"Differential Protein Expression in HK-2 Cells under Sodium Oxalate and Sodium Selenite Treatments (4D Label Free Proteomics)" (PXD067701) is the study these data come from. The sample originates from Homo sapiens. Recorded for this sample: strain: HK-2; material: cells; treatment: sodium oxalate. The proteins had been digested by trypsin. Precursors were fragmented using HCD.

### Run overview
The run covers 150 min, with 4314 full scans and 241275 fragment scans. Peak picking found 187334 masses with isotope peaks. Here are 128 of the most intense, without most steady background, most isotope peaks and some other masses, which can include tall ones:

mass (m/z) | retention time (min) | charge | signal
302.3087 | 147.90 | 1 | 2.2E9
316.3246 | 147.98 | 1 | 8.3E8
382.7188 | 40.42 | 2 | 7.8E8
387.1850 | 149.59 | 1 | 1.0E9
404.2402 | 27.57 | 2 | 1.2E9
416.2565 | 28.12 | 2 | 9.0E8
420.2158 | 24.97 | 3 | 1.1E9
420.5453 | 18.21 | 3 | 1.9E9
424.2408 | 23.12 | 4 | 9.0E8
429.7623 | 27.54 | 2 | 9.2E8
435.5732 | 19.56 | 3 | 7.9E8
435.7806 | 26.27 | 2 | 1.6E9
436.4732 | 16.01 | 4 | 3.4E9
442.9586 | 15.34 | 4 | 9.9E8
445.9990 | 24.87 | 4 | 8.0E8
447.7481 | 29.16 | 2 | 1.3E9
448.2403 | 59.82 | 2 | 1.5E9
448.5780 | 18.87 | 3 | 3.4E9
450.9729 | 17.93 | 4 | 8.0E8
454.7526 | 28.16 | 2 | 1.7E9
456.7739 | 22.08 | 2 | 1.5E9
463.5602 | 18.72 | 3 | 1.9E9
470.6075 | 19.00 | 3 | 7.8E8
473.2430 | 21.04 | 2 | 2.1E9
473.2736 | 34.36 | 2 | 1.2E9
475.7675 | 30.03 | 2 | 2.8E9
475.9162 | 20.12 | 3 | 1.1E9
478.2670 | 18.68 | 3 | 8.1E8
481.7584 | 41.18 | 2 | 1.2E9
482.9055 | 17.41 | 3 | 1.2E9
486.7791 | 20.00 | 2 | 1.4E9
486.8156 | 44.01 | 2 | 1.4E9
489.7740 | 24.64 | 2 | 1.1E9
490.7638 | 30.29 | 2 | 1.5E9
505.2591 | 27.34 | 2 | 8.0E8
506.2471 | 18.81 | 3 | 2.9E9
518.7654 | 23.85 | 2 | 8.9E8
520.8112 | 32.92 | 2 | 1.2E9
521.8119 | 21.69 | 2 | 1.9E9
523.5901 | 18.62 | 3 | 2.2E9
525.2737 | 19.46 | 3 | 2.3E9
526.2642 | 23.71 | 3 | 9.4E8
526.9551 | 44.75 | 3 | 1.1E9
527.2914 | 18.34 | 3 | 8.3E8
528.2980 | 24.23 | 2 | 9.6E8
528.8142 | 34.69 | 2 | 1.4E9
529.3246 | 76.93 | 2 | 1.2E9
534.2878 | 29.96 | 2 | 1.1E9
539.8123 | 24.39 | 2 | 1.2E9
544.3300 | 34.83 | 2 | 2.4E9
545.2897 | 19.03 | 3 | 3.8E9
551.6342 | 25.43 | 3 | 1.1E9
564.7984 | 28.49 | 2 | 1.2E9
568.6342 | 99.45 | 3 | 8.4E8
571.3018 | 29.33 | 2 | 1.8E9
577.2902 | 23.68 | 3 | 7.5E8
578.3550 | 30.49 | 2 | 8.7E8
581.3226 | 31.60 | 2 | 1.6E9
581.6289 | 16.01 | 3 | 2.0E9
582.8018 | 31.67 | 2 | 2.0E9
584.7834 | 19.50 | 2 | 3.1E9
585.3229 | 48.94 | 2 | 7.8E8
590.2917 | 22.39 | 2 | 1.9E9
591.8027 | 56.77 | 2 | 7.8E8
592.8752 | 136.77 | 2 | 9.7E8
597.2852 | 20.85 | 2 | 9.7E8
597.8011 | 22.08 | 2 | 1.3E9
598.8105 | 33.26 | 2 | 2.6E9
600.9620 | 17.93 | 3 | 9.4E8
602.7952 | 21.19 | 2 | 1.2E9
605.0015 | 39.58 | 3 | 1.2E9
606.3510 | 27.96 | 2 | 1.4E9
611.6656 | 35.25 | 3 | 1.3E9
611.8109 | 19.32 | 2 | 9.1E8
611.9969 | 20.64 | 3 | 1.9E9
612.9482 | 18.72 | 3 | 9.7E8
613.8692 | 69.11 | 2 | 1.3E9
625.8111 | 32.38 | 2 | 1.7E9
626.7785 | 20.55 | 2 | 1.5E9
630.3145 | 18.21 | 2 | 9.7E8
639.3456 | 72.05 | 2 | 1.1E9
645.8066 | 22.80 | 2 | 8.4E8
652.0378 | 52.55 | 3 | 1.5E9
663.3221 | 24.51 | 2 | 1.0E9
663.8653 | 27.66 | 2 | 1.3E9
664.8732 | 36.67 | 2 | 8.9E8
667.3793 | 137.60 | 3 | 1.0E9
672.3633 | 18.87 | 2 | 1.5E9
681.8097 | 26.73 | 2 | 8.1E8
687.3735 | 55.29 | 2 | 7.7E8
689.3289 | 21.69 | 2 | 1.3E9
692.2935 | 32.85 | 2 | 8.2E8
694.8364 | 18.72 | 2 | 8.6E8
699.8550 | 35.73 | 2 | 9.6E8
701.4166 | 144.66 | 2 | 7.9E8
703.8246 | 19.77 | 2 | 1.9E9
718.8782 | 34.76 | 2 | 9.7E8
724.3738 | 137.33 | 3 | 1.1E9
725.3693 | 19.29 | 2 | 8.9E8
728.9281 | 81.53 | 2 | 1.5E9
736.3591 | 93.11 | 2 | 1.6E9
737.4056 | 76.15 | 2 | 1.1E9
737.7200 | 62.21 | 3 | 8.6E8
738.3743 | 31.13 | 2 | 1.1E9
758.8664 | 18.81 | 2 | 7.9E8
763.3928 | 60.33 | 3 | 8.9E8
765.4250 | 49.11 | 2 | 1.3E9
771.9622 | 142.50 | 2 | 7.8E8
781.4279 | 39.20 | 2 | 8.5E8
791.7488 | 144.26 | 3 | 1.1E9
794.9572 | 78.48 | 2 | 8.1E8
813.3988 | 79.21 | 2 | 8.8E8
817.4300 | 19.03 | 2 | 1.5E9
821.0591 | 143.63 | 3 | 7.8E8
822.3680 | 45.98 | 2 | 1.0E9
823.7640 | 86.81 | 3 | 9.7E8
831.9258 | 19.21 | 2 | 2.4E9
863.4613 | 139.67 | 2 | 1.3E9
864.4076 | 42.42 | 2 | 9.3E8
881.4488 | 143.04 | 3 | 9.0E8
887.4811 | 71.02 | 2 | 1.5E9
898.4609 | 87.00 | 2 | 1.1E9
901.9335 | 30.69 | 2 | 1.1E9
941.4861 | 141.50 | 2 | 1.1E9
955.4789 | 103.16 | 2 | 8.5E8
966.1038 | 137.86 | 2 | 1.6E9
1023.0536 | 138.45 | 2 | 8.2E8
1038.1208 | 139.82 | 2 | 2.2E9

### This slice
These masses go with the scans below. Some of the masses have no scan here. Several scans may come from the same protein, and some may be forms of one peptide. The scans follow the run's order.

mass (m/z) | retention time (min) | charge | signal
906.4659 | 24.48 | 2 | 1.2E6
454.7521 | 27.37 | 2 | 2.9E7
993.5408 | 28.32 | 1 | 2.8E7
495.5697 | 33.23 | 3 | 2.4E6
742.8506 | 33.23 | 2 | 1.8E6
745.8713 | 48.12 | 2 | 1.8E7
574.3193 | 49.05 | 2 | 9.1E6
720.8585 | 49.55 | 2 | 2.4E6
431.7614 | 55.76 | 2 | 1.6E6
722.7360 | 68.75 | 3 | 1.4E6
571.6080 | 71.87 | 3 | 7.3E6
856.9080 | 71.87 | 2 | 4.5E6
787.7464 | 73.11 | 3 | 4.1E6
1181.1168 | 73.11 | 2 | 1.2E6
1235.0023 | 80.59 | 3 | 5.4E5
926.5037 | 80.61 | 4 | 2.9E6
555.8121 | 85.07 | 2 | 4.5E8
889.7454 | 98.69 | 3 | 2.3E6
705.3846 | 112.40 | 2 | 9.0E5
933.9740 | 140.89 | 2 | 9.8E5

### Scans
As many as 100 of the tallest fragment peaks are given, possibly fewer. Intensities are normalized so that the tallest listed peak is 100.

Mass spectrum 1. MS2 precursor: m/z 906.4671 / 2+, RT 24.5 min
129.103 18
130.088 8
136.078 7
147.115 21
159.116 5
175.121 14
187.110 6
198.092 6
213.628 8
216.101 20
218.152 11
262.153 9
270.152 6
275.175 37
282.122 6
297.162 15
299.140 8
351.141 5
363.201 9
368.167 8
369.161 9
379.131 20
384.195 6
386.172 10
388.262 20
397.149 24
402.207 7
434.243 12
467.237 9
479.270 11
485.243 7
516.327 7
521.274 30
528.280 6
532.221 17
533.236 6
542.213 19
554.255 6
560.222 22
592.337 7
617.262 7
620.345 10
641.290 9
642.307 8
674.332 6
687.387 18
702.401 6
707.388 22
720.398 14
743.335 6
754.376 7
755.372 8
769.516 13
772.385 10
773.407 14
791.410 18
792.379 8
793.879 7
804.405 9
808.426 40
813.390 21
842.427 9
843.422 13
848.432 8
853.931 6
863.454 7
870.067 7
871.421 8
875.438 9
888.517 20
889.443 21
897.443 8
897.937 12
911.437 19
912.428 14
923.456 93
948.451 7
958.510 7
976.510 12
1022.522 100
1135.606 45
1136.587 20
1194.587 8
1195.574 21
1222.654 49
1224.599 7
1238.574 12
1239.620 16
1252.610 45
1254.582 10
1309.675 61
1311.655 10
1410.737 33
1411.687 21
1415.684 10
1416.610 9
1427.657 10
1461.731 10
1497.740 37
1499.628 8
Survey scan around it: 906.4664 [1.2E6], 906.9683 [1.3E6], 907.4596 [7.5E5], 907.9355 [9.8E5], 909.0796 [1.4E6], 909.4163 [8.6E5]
Peak assignments: [(175.121, "y1 +R"), (262.153, "y2 +S"), (363.201, "y3 +T"), (434.243, "y4 +A"), (521.274, "y5 +S"), (620.345, "y6 +V"), (707.388, "y7 +S"), (808.426, "y8 +T"), (923.456, "y9 +D"), (1022.522, "y10 +V"), (1135.606, "y11 +L"), (1222.654, "y12 +S"), (1309.675, "y13 +S"), (1410.737, "y14 +T"), (1497.740, "y15 +S"), (187.110, "b2 +VS"), (402.207, "b4 +QS"), (791.410, "y8-NH3"), (804.405, "y16-H2O++"), (297.162, "b3-H2O"), (384.195, "b4-H2O"), (485.243, "b5-H2O"), (772.385, "b8-H2O"), (159.116, "a2"), (897.443, "p-H2O++"), (897.937, "p-NH3++")]
Assignment: VSQSTSSLVDTSVSATSR - 99%
Protein: Patatin-like phospholipase domain-containing protein 6 (PNPLA6, Q8IY17)

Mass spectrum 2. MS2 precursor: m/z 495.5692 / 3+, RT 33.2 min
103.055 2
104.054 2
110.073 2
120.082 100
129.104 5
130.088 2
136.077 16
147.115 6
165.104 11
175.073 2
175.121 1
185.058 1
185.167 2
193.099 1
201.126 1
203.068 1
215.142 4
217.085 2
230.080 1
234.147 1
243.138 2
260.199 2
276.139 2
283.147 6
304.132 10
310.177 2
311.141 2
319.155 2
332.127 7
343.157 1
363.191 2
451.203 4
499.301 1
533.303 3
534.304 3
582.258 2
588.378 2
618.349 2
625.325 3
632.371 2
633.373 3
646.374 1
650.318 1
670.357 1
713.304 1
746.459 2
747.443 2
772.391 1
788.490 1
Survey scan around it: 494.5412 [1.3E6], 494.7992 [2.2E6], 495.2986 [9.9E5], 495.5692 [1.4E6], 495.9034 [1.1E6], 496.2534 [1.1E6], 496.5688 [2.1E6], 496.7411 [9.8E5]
Peak assignments: [(147.115, "y1 +K"), (310.177, "y2 +Y"), (625.325, "y5 +SDI"), (772.391, "y6 +F"), (201.126, "b2 +IS"), (582.258, "b5 +HDE"), (713.304, "b6 +M"), (129.104, "y1-H2O"), (130.088, "y1-NH3"), (175.073, "int. SD-CO"), (185.058, "int. SD-H2O"), (203.068, "int. SD"), (104.054, "Imm-M"), (110.073, "Imm-H"), (120.082, "Imm-F"), (136.077, "Imm-Y")]
Assignment: ISHDEMFSDIYK - 80% or other - 20%
Protein: Translationally-controlled tumor protein (TPT1, P13693), if the peptide is right

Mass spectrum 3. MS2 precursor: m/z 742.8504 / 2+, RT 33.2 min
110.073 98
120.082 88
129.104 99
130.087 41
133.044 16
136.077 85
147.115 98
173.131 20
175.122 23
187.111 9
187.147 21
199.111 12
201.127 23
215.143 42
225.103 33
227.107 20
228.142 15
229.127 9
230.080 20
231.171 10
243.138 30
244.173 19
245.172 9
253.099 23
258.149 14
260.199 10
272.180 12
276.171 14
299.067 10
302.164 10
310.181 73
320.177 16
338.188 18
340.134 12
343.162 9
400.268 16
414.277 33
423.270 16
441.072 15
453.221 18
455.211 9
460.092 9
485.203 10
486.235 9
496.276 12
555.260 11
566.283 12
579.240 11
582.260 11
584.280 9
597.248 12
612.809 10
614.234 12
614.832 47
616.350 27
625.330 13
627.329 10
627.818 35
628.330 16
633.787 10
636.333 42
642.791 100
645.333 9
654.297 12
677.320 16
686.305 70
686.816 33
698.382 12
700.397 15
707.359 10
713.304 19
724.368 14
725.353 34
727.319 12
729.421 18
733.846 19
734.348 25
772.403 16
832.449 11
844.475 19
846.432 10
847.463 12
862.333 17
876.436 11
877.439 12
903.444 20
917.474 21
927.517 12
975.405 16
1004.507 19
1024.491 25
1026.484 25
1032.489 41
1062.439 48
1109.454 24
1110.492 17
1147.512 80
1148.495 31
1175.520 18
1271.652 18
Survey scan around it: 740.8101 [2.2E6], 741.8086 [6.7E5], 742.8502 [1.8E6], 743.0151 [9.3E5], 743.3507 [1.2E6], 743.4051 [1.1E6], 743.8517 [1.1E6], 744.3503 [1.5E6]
Peak assignments: [(147.115, "y1 +K"), (310.181, "y2 +Y"), (423.270, "y3 +I"), (625.330, "y5 +SD"), (772.403, "y6 +F"), (903.444, "y7 +M"), (1032.489, "y8 +E"), (1147.512, "y9 +D"), (642.791, "y10++ +H"), (686.305, "y11++ +S"), (201.127, "b2 +IS"), (338.188, "b3 +H"), (453.221, "b4 +D"), (582.260, "b5 +E"), (713.304, "b6 +M"), (1062.439, "b9 +FSD"), (1175.520, "b10 +I"), (129.104, "y1-H2O"), (130.087, "y1-NH3"), (633.787, "y10-H2O++"), (320.177, "b3-H2O"), (173.131, "a2"), (733.846, "p-H2O++"), (734.348, "p-NH3++"), (225.103, "int. SH"), (253.099, "int. HD"), (110.073, "Imm-H"), (120.082, "Imm-F"), (136.077, "Imm-Y")]
Assignment: ISHDEMFSDIYK - 99%
Protein: Translationally-controlled tumor protein (TPT1, P13693)

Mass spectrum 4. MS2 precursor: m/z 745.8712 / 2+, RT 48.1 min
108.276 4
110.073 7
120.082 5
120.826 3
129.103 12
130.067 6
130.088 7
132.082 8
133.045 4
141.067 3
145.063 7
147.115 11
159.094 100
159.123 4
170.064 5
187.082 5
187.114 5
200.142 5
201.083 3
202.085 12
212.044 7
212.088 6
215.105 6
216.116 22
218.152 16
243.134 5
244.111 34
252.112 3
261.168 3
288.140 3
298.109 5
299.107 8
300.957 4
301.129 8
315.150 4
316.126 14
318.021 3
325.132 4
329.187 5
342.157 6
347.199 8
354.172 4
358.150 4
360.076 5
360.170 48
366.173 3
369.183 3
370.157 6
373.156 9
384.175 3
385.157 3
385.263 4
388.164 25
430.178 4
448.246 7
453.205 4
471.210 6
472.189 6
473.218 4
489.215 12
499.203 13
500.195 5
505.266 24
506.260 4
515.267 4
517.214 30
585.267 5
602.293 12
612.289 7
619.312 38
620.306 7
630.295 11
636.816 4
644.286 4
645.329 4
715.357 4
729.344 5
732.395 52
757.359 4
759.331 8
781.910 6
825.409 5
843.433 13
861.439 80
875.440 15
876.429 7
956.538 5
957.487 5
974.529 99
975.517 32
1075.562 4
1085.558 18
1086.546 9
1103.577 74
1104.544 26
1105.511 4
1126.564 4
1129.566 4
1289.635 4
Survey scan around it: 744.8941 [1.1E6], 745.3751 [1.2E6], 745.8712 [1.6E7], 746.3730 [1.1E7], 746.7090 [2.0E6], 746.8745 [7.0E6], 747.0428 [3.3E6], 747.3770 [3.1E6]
Peak assignments: [(147.115, "y1 +K"), (218.152, "y2 +A"), (347.199, "y3 +E"), (448.246, "y4 +T"), (505.266, "y5 +G"), (619.312, "y6 +N"), (732.395, "y7 +L"), (861.439, "y8 +E"), (974.529, "y9 +L"), (1103.577, "y10 +E"), (1289.635, "y11 +W"), (645.329, "y11++"), (145.063, "b2 +SG"), (202.085, "b3 +G"), (388.164, "b4 +W"), (517.214, "b5 +E"), (630.295, "b6 +L"), (759.331, "b7 +E"), (129.103, "y1-H2O"), (130.088, "y1-NH3"), (200.142, "y2-H2O"), (329.187, "y3-H2O"), (602.293, "y6-NH3"), (715.357, "y7-NH3"), (843.433, "y8-H2O"), (957.487, "y9-NH3"), (1085.558, "y10-H2O"), (1086.546, "y10-NH3"), (636.816, "y11-NH3++"), (370.157, "b4-H2O"), (499.203, "b5-H2O"), (612.289, "b6-H2O"), (360.170, "a4"), (489.215, "a5"), (216.116, "int. GW-CO"), (244.111, "int. GW"), (373.156, "int. GWE"), (430.178, "int. GGWE"), (159.094, "Imm-W")]
Assignment: SGGWELELNGTEAK - 99%
Protein: Complement component 1 Q subcomponent-binding protein, mitochondrial (C1QBP, Q07021)

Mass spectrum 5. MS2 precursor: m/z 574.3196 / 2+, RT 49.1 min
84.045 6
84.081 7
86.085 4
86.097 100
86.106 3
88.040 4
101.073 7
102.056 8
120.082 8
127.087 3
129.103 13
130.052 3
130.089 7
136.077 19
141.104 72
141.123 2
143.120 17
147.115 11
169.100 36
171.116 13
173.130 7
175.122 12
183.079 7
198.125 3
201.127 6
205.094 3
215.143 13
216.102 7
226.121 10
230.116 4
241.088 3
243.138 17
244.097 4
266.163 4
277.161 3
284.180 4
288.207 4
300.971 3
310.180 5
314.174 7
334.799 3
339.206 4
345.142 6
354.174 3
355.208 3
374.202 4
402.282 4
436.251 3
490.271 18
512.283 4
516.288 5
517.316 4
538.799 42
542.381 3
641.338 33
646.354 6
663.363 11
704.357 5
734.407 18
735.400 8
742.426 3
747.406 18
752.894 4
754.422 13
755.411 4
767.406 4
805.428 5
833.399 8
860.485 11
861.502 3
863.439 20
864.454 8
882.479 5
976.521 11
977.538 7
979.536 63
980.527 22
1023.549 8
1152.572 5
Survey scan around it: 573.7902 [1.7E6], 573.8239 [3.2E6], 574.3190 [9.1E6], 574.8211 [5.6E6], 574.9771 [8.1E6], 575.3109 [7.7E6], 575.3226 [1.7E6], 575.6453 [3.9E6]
Peak assignments: [(147.115, "y1 +K"), (310.180, "y2 +Y"), (641.338, "y5 +PSF"), (754.422, "y6 +L"), (882.479, "y7 +Q"), (979.536, "y8 +P"), (490.271, "y8++"), (538.799, "y9++ +P"), (169.100, "b2 +AP"), (129.103, "y1-H2O"), (130.089, "y1-NH3"), (141.104, "a2"), (198.125, "int. PQ-CO"), (226.121, "int. PQ"), (339.206, "int. PQL"), (84.045, "Imm-Q-NH3"), (84.081, "Imm-K-NH3"), (86.097, "Imm-L/I"), (101.073, "Imm-Q"), (120.082, "Imm-F"), (136.077, "Imm-Y")]
Assignment: APPQLPSFYK - 99%
Protein: ATP-dependent RNA helicase DDX42 (DDX42, Q86XP3)

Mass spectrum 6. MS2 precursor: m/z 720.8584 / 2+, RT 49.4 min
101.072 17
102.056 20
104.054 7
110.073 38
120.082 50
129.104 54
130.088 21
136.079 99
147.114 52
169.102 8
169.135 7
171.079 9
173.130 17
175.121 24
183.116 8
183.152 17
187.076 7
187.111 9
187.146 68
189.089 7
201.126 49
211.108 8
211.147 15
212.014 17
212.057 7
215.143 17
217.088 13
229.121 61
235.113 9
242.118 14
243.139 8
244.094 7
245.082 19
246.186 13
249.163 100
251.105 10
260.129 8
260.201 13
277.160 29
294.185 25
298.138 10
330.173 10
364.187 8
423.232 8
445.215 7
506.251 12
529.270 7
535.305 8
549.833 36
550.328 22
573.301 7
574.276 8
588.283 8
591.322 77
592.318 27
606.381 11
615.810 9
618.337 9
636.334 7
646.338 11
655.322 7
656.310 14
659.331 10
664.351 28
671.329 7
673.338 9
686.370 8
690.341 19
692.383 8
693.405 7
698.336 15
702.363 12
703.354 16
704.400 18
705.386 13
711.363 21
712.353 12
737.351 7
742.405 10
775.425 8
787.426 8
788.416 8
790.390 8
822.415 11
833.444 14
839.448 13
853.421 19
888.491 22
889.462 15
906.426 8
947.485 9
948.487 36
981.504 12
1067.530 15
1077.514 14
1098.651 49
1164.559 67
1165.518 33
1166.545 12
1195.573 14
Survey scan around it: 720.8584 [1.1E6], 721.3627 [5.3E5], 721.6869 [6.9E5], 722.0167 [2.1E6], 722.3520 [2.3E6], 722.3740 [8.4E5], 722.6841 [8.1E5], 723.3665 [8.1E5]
Peak assignments: [(147.114, "y1 +K"), (294.185, "y2 +F"), (423.232, "y3 +E"), (591.322, "y5 +PA"), (704.400, "y6 +L"), (833.444, "y7 +E"), (948.487, "y8 +D"), (1077.514, "y9 +E"), (1164.559, "y10 +S"), (277.160, "b2 +LY"), (364.187, "b3 +S"), (129.104, "y1-H2O"), (130.088, "y1-NH3"), (573.301, "y5-H2O"), (574.276, "y5-NH3"), (249.163, "a2"), (712.353, "p-NH3++"), (445.215, "int. PAEF"), (102.056, "Imm-E"), (120.082, "Imm-F"), (136.079, "Imm-Y")]
Assignment: LYSEDELPAEFK - 99%
Protein: Cilia- and flagella-associated protein 20 (CFAP20, Q9Y6A4)

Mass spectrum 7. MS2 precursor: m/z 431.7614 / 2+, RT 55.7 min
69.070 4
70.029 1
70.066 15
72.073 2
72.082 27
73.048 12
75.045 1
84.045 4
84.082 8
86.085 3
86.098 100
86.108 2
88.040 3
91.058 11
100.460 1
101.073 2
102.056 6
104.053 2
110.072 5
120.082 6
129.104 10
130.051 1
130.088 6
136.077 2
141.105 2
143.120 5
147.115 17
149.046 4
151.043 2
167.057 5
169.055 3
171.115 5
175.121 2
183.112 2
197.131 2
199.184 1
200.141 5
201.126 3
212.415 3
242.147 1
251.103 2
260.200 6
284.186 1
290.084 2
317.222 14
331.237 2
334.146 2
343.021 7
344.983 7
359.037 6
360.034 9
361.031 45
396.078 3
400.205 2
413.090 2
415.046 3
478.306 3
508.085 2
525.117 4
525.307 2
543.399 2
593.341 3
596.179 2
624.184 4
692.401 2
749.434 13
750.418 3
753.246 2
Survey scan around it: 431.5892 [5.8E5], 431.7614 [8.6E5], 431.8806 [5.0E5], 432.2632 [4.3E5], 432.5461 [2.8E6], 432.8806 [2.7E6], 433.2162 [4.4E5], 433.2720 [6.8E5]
Peak assignments: [(147.115, "y1 +K"), (260.200, "y2 +L"), (331.237, "y3 +A"), (478.306, "y4 +F"), (593.341, "y5 +D"), (692.401, "y6 +V"), (749.434, "y7 +G"), (171.115, "b2 +IG"), (129.104, "y1-H2O"), (130.088, "y1-NH3"), (143.120, "a2"), (334.146, "int. DFA"), (72.082, "Imm-V"), (84.082, "Imm-K-NH3"), (86.098, "Imm-L/I"), (88.040, "Imm-D"), (120.082, "Imm-F")]
Assignment: IGVDFALK - 99%
Protein: Ras-related protein Rab-32 (RAB32, Q13637) (or a close relative)

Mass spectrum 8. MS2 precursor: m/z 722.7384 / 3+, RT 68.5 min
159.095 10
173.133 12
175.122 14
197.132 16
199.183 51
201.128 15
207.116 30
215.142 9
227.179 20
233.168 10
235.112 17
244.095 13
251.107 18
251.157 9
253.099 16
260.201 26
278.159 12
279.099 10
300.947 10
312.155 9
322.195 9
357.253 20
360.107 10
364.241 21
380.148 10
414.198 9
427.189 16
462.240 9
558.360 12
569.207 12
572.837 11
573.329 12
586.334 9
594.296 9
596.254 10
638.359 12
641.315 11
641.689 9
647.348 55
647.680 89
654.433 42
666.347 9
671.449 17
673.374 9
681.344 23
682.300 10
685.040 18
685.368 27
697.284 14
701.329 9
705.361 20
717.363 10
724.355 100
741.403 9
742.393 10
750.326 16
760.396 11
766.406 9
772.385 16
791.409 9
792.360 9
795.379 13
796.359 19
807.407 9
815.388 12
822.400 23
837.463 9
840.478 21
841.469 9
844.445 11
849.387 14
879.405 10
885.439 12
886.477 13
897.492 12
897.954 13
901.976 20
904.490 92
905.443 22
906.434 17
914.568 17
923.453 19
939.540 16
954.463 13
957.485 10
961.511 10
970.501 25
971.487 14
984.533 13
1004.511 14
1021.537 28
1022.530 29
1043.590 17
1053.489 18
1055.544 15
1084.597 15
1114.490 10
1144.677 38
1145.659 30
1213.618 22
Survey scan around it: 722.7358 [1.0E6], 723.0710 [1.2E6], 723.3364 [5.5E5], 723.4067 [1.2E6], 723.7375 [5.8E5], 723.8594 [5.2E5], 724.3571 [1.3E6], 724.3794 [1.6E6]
Peak assignments: [(260.201, "y2 +IK"), (558.360, "y5 +NAL"), (671.449, "y6 +I"), (914.568, "y8 +DK"), (1043.590, "y9 +E"), (1144.677, "y10 +T"), (572.837, "y10++"), (844.445, "y15++"), (901.976, "y16++ +D"), (970.501, "y17++ +H"), (685.040, "y18+++ +L"), (227.179, "b2 +IL"), (364.241, "b3 +H"), (594.296, "b5 +DD"), (822.400, "b7 +EV"), (923.453, "b8 +T"), (1022.530, "b9 +V"), (654.433, "y6-NH3"), (961.511, "y17-H2O++"), (905.443, "b8-H2O"), (1004.511, "b9-H2O"), (199.183, "a2"), (360.107, "int. DDE")]
Assignment: ILHDDEVTVTEDKINALIK - 99%
Protein: Large ribosomal subunit protein P1 (RPLP1, P05386)

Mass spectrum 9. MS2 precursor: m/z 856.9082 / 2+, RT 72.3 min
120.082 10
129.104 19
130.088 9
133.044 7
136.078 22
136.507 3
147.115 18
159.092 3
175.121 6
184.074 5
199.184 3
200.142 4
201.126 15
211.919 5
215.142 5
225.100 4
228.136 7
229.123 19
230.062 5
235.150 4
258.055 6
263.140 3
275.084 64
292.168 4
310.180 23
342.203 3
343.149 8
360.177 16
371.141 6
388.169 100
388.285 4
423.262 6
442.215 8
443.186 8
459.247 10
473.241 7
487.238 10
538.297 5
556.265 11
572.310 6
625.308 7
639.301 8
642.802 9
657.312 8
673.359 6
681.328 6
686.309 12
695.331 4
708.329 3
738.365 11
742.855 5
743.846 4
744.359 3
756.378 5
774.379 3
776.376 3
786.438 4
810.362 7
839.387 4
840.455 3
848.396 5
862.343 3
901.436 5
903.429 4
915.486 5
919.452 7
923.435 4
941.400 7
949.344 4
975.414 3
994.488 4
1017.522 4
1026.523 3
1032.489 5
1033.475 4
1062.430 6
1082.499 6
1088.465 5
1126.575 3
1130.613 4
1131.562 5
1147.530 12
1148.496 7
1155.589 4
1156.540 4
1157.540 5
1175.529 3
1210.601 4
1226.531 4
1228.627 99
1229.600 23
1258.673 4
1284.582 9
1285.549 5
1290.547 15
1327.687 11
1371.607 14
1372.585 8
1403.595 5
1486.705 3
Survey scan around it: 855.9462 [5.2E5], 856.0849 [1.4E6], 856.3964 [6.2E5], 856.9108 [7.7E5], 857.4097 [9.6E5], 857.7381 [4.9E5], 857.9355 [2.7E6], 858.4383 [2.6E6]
Compared with scan 3, this peptide measures about 228.12 Da heavier. The peaks in common include that scan's y1, y2, y3, y7, y8, y9, y10++ and y11++. Moved by the same mass: that scan's b4 to 681.328 (b6 here), b5 to 810.362 (b7 here), b6 to 941.400 (b8 here), b9 to 1290.547 (b11 here).
Peak assignments: [(147.115, "y1 +K"), (310.180, "y2 +Y"), (423.262, "y3 +I"), (538.297, "y4 +D"), (625.308, "y5 +S"), (903.429, "y7 +MF"), (1032.489, "y8 +E"), (1147.530, "y9 +D"), (1284.582, "y10 +H"), (642.802, "y10++"), (1371.607, "y11 +S"), (686.309, "y11++"), (742.855, "y12++ +I"), (229.123, "b2 +DL"), (342.203, "b3 +I"), (681.328, "b6 +SHD"), (810.362, "b7 +E"), (941.400, "b8 +M"), (1088.465, "b9 +F"), (1175.529, "b10 +S"), (1290.547, "b11 +D"), (1403.595, "b12 +I"), (129.104, "y1-H2O"), (130.088, "y1-NH3"), (292.168, "y2-H2O"), (201.126, "a2"), (848.396, "p-NH3++"), (120.082, "Imm-F"), (136.078, "Imm-Y")]
Assignment: DLISHDEMFSDIYK - 99%
Protein: Translationally-controlled tumor protein (TPT1, P13693)

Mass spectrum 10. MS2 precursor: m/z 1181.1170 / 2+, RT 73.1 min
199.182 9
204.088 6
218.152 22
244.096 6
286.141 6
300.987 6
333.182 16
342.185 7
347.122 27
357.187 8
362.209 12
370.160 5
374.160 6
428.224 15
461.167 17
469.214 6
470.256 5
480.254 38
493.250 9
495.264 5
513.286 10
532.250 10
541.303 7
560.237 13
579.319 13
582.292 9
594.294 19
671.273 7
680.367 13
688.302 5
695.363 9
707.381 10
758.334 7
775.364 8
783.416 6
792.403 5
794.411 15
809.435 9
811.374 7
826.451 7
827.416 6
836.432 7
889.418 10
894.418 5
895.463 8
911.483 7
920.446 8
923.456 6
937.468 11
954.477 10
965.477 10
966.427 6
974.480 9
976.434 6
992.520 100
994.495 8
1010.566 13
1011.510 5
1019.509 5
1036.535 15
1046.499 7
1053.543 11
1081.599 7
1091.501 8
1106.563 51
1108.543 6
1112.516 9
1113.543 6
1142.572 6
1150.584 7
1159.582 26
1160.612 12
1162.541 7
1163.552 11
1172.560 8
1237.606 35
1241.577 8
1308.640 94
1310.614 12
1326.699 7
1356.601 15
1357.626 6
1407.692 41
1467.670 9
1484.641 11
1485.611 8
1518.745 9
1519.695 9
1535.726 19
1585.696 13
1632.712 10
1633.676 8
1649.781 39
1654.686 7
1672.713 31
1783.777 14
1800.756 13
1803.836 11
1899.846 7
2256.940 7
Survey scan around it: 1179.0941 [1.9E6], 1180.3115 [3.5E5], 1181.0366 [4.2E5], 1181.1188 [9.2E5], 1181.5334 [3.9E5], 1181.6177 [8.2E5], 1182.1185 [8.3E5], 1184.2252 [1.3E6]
Peak assignments: [(218.152, "y2 +AK"), (333.182, "y3 +D"), (480.254, "y4 +F"), (579.319, "y5 +V"), (680.367, "y6 +T"), (794.411, "y7 +N"), (1019.509, "y9 +PQ"), (470.256, "b5"), (541.303, "b6 +A"), (911.483, "b9 +KNQ"), (1010.566, "b10 +V"), (1081.599, "b11 +A"), (1803.836, "y16-NH3"), (937.468, "y17-H2O++"), (199.182, "a2"), (1172.560, "p-NH3++")]
Assignment: LIGDAAKNQVAM[Oxidation]NPQNTVFDAK - 99%
Protein: Heat shock 70 kDa protein 1-like (HSPA1L, P34931)

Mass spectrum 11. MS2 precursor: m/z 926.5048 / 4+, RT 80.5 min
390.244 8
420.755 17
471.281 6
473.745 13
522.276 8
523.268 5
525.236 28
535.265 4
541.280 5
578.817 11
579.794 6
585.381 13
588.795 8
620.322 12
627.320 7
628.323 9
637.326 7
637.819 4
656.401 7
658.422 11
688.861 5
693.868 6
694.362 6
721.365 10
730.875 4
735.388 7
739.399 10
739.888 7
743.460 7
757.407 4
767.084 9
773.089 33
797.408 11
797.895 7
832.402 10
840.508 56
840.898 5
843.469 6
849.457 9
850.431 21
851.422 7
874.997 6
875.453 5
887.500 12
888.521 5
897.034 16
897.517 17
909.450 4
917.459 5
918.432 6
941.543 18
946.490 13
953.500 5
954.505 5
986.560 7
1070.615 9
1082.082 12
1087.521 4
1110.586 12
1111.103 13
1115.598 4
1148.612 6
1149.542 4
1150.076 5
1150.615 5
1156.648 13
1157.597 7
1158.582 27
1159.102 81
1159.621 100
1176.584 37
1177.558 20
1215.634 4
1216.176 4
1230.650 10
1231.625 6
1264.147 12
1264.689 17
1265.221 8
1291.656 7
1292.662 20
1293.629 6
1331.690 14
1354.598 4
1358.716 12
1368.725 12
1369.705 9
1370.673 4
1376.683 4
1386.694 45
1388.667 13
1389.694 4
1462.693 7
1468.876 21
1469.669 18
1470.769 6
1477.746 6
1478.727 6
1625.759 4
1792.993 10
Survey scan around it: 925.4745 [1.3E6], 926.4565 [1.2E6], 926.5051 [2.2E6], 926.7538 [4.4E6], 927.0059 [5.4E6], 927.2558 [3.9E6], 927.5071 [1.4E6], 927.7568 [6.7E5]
Peak assignments: [(585.381, "y5"), (656.401, "y6 +A"), (743.460, "y7 +S"), (840.508, "y8 +P"), (420.755, "y8++"), (941.543, "y9 +T"), (471.281, "y9++"), (1792.993, "y17"), (897.034, "y17++"), (1082.082, "y21++"), (1110.586, "y22++ +G"), (1159.102, "y23++ +P"), (773.089, "y23+++"), (541.280, "b5"), (735.388, "b7 +PP"), (1176.584, "b12"), (588.795, "b12++"), (637.326, "b13++ +P"), (1386.694, "b14 +L"), (693.868, "b14++"), (888.521, "y17-NH3++"), (1150.615, "y23-NH3++"), (523.268, "b5-H2O"), (620.322, "b6-H2O"), (832.402, "b8-H2O"), (1087.521, "b11-H2O"), (1158.582, "b12-H2O"), (579.794, "b12-H2O++"), (628.323, "b13-H2O++"), (1368.725, "b14-H2O"), (1369.705, "b14-NH3"), (1157.597, "b24-H2O++"), (1358.716, "a14"), (525.236, "int. PGPTGD")]
Assignment: ETPGRPPDPTGAPLPGPTGDPVKPTSLETPSAPLLSR - 90%
Protein: Patatin-like phospholipase domain-containing protein 6 (PNPLA6, Q8IY17)
Further peaks fit a co-eluting peptide: ILYMTDEVNDPSLTIK/2 at m/z 926.49, with b3 390.244, y6 658.422, y9 986.560, y10 1115.598

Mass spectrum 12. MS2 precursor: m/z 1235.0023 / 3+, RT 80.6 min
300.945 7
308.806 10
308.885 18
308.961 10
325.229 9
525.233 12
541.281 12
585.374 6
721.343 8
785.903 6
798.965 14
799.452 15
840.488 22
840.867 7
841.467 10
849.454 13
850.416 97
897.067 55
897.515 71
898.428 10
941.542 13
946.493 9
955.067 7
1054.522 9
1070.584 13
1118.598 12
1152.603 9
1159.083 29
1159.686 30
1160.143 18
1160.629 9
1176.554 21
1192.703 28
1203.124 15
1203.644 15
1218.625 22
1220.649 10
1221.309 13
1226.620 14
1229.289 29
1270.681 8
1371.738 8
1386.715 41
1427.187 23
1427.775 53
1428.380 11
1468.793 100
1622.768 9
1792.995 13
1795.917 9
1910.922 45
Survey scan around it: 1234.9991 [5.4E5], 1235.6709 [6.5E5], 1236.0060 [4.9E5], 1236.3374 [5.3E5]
The same neutral mass as scan 11, in a different charge state and at about the same time. Recurring here: scan 11's b5, b14, y5, y9 and y17.
Peak assignments: [(585.374, "y5"), (840.488, "y8 +PSA"), (941.542, "y9 +T"), (1070.584, "y10 +E"), (1270.681, "y12 +SL"), (1371.738, "y13 +T"), (1468.793, "y14 +P"), (798.965, "y15++ +K"), (1792.995, "y17 +PV"), (541.281, "b5"), (850.416, "b8 +PPD"), (1176.554, "b12"), (1386.715, "b14 +PL"), (1795.917, "b19"), (1910.922, "b20 +D"), (1229.289, "p-NH3+++"), (525.233, "int. PGPTGD")]
Assignment: ETPGRPPDPTGAPLPGPTGDPVKPTSLETPSAPLLSR - 90%
Protein: Patatin-like phospholipase domain-containing protein 6 (PNPLA6, Q8IY17)

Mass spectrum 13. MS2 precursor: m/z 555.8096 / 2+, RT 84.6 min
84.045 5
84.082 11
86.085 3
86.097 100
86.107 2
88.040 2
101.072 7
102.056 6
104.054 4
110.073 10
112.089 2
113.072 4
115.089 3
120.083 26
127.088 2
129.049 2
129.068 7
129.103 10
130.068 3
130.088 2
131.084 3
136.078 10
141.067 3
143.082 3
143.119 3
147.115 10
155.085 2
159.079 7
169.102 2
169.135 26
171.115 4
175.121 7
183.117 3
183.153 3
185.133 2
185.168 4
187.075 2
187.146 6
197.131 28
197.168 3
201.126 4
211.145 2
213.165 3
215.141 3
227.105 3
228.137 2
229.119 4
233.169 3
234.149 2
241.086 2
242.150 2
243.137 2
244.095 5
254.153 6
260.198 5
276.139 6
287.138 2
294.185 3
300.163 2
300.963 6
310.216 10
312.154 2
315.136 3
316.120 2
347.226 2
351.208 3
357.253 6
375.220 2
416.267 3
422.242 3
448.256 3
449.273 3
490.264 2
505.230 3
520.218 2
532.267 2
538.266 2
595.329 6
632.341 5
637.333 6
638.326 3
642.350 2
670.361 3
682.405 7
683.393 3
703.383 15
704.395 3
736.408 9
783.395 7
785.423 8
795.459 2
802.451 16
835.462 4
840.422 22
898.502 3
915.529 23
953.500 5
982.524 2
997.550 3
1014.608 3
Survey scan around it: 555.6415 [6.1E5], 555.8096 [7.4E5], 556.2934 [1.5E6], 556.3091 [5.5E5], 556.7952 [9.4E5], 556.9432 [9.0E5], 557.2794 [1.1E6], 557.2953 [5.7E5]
Peak assignments: [(175.121, "y1 +R"), (490.264, "y4 +DIS"), (637.333, "y5 +F"), (736.408, "y6 +V"), (835.462, "y7 +V"), (982.524, "y8 +F"), (129.068, "b2 +GA"), (276.139, "b3 +F"), (101.072, "a2"), (86.097, "Imm-L/I"), (88.040, "Imm-D"), (112.089, "Imm-R-NH3"), (120.083, "Imm-F")]
Assignment: GAFVVFDISR - 60% or other - 40%
Protein: Ras-related protein Rab-32 (RAB32, Q13637), if the peptide is right

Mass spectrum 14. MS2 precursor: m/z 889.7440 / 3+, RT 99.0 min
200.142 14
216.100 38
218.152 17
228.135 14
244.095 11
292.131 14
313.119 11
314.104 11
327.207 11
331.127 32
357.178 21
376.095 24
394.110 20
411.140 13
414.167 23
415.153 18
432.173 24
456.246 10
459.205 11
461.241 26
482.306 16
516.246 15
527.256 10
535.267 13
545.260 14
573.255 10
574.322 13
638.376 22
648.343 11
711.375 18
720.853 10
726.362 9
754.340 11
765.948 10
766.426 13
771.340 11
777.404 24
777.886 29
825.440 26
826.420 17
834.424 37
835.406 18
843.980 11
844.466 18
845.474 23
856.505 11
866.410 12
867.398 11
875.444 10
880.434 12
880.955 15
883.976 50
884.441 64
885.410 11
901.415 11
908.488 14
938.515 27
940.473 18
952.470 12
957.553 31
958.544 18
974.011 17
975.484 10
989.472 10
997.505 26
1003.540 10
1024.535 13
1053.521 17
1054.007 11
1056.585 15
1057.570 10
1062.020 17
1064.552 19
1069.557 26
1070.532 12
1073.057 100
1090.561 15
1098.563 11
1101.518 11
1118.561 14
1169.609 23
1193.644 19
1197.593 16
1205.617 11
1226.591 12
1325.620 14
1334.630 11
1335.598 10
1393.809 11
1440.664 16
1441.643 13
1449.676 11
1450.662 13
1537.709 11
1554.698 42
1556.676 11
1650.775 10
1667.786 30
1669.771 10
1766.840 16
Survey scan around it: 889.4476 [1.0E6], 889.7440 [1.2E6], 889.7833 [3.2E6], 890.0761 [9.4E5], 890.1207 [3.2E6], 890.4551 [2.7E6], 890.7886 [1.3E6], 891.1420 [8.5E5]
Peak assignments: no assignments
Assignment: none found

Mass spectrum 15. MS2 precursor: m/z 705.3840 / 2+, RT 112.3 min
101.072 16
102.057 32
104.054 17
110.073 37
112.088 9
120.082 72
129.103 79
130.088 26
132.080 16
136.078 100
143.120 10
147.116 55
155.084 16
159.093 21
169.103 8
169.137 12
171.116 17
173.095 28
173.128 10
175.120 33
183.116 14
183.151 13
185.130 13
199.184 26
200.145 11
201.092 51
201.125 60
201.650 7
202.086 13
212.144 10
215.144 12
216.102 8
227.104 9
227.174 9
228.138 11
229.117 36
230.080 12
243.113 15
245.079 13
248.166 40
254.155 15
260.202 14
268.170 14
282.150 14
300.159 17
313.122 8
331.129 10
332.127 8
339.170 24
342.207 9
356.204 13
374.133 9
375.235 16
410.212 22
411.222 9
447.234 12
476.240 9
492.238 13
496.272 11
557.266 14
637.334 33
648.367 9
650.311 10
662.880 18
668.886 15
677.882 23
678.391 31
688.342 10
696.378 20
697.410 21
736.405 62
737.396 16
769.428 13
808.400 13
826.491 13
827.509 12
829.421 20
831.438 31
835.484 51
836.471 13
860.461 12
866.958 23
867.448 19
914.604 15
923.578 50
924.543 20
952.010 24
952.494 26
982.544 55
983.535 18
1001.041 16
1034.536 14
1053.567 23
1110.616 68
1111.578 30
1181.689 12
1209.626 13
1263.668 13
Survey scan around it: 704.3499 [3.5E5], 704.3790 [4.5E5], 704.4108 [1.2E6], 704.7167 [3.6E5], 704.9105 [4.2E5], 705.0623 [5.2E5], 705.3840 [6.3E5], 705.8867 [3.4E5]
Peak assignments: [(175.120, "y1 +R"), (375.235, "y3 +IS"), (637.334, "y5 +FD"), (736.405, "y6 +V"), (835.484, "y7 +V"), (982.544, "y8 +F"), (1053.567, "y9 +A"), (1110.616, "y10 +G"), (201.092, "b2 +EA"), (300.159, "b3 +V"), (1263.668, "y12-NH3"), (282.150, "b3-H2O"), (339.170, "b4-H2O"), (410.212, "b5-H2O"), (557.266, "b6-H2O"), (102.057, "a1"), (173.095, "a2"), (696.378, "p-H2O++"), (228.138, "int. AVG"), (112.088, "Imm-R-NH3"), (120.082, "Imm-F")]
Assignment: EAVGAFVVFDISR - 99%
Protein: Ras-related protein Rab-32 (RAB32, Q13637)

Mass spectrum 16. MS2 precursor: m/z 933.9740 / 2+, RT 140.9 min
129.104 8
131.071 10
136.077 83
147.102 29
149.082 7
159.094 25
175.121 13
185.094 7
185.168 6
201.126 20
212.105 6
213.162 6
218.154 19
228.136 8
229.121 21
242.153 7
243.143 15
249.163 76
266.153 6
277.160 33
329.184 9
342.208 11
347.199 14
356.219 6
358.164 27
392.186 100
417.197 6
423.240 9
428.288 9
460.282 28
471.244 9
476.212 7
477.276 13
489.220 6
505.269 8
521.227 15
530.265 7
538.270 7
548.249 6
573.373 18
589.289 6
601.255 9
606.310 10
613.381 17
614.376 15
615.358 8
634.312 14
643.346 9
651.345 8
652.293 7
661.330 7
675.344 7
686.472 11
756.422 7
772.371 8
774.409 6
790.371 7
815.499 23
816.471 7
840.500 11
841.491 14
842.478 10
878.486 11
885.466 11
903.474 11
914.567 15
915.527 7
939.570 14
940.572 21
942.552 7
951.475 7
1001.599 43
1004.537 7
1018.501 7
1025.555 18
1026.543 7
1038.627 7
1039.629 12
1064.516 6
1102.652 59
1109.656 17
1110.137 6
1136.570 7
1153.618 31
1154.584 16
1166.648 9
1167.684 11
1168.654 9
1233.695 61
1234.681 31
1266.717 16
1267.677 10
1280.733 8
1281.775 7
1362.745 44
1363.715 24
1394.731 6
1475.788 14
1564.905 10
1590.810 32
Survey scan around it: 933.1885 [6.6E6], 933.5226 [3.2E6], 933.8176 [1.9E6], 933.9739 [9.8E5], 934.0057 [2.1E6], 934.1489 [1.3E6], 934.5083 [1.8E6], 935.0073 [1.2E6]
Peak assignments: [(175.121, "y1 +R"), (423.240, "y3 +FT"), (538.270, "y4 +D"), (651.345, "y5 +L"), (878.486, "y7 +NL"), (1025.555, "y8 +F"), (1153.618, "y9 +Q"), (1266.717, "y10 +I"), (159.094, "Imm-W")]
Assignment: DGWNQIQFNLLDFTR - 90%
Protein: Cilia- and flagella-associated protein 20 (CFAP20, Q9Y6A4)

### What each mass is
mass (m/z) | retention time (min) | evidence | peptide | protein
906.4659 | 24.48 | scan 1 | VSQSTSSLVDTSVSATSR | PNPLA6
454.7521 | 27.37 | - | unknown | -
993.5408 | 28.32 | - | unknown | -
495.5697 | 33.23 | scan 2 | ISHDEMFSDIYK (uncertain) | TPT1, if the peptide is right
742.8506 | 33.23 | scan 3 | ISHDEMFSDIYK | TPT1
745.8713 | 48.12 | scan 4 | SGGWELELNGTEAK | C1QBP
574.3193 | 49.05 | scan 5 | APPQLPSFYK | DDX42
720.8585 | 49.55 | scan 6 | LYSEDELPAEFK | CFAP20
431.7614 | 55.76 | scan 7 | IGVDFALK | RAB32 (or a close relative)
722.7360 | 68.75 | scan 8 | ILHDDEVTVTEDKINALIK | RPLP1
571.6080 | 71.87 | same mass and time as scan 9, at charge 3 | DLISHDEMFSDIYK | TPT1
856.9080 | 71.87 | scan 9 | DLISHDEMFSDIYK | TPT1
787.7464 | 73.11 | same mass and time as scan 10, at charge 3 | LIGDAAKNQVAM[Oxidation]NPQNTVFDAK | HSPA1L
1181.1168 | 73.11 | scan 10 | LIGDAAKNQVAM[Oxidation]NPQNTVFDAK | HSPA1L
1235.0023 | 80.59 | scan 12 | ETPGRPPDPTGAPLPGPTGDPVKPTSLETPSAPLLSR | PNPLA6
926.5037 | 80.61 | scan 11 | ETPGRPPDPTGAPLPGPTGDPVKPTSLETPSAPLLSR | PNPLA6
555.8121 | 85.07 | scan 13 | GAFVVFDISR (uncertain) | RAB32, if the peptide is right
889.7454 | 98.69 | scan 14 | unknown | -
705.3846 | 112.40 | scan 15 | EAVGAFVVFDISR | RAB32
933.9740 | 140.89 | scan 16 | DGWNQIQFNLLDFTR | CFAP20

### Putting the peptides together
- Scans 1, 11 and 12: 2 peptides of Patatin-like phospholipase domain-containing protein 6 (PNPLA6, Q8IY17). These scans cover residues 115-132 and 381-417 of its 1375 residues.
- Scans 3 and 9: 2 peptides of Translationally-controlled tumor protein (TPT1, P13693). These scans cover residues 6-19 of its 172 residues. Scan 2 may belong here too.
- Scans 6 and 16: 2 peptides of Cilia- and flagella-associated protein 20 (CFAP20, Q9Y6A4). These scans cover residues 127-141 and 171-182 of its 193 residues.
- Scans 7 and 15: 2 peptides of Ras-related protein Rab-32 (RAB32, Q13637). These scans cover residues 58-65 and 98-110 of its 225 residues. 1 of the peptides could also come from a close relative. Scan 13 may belong here too.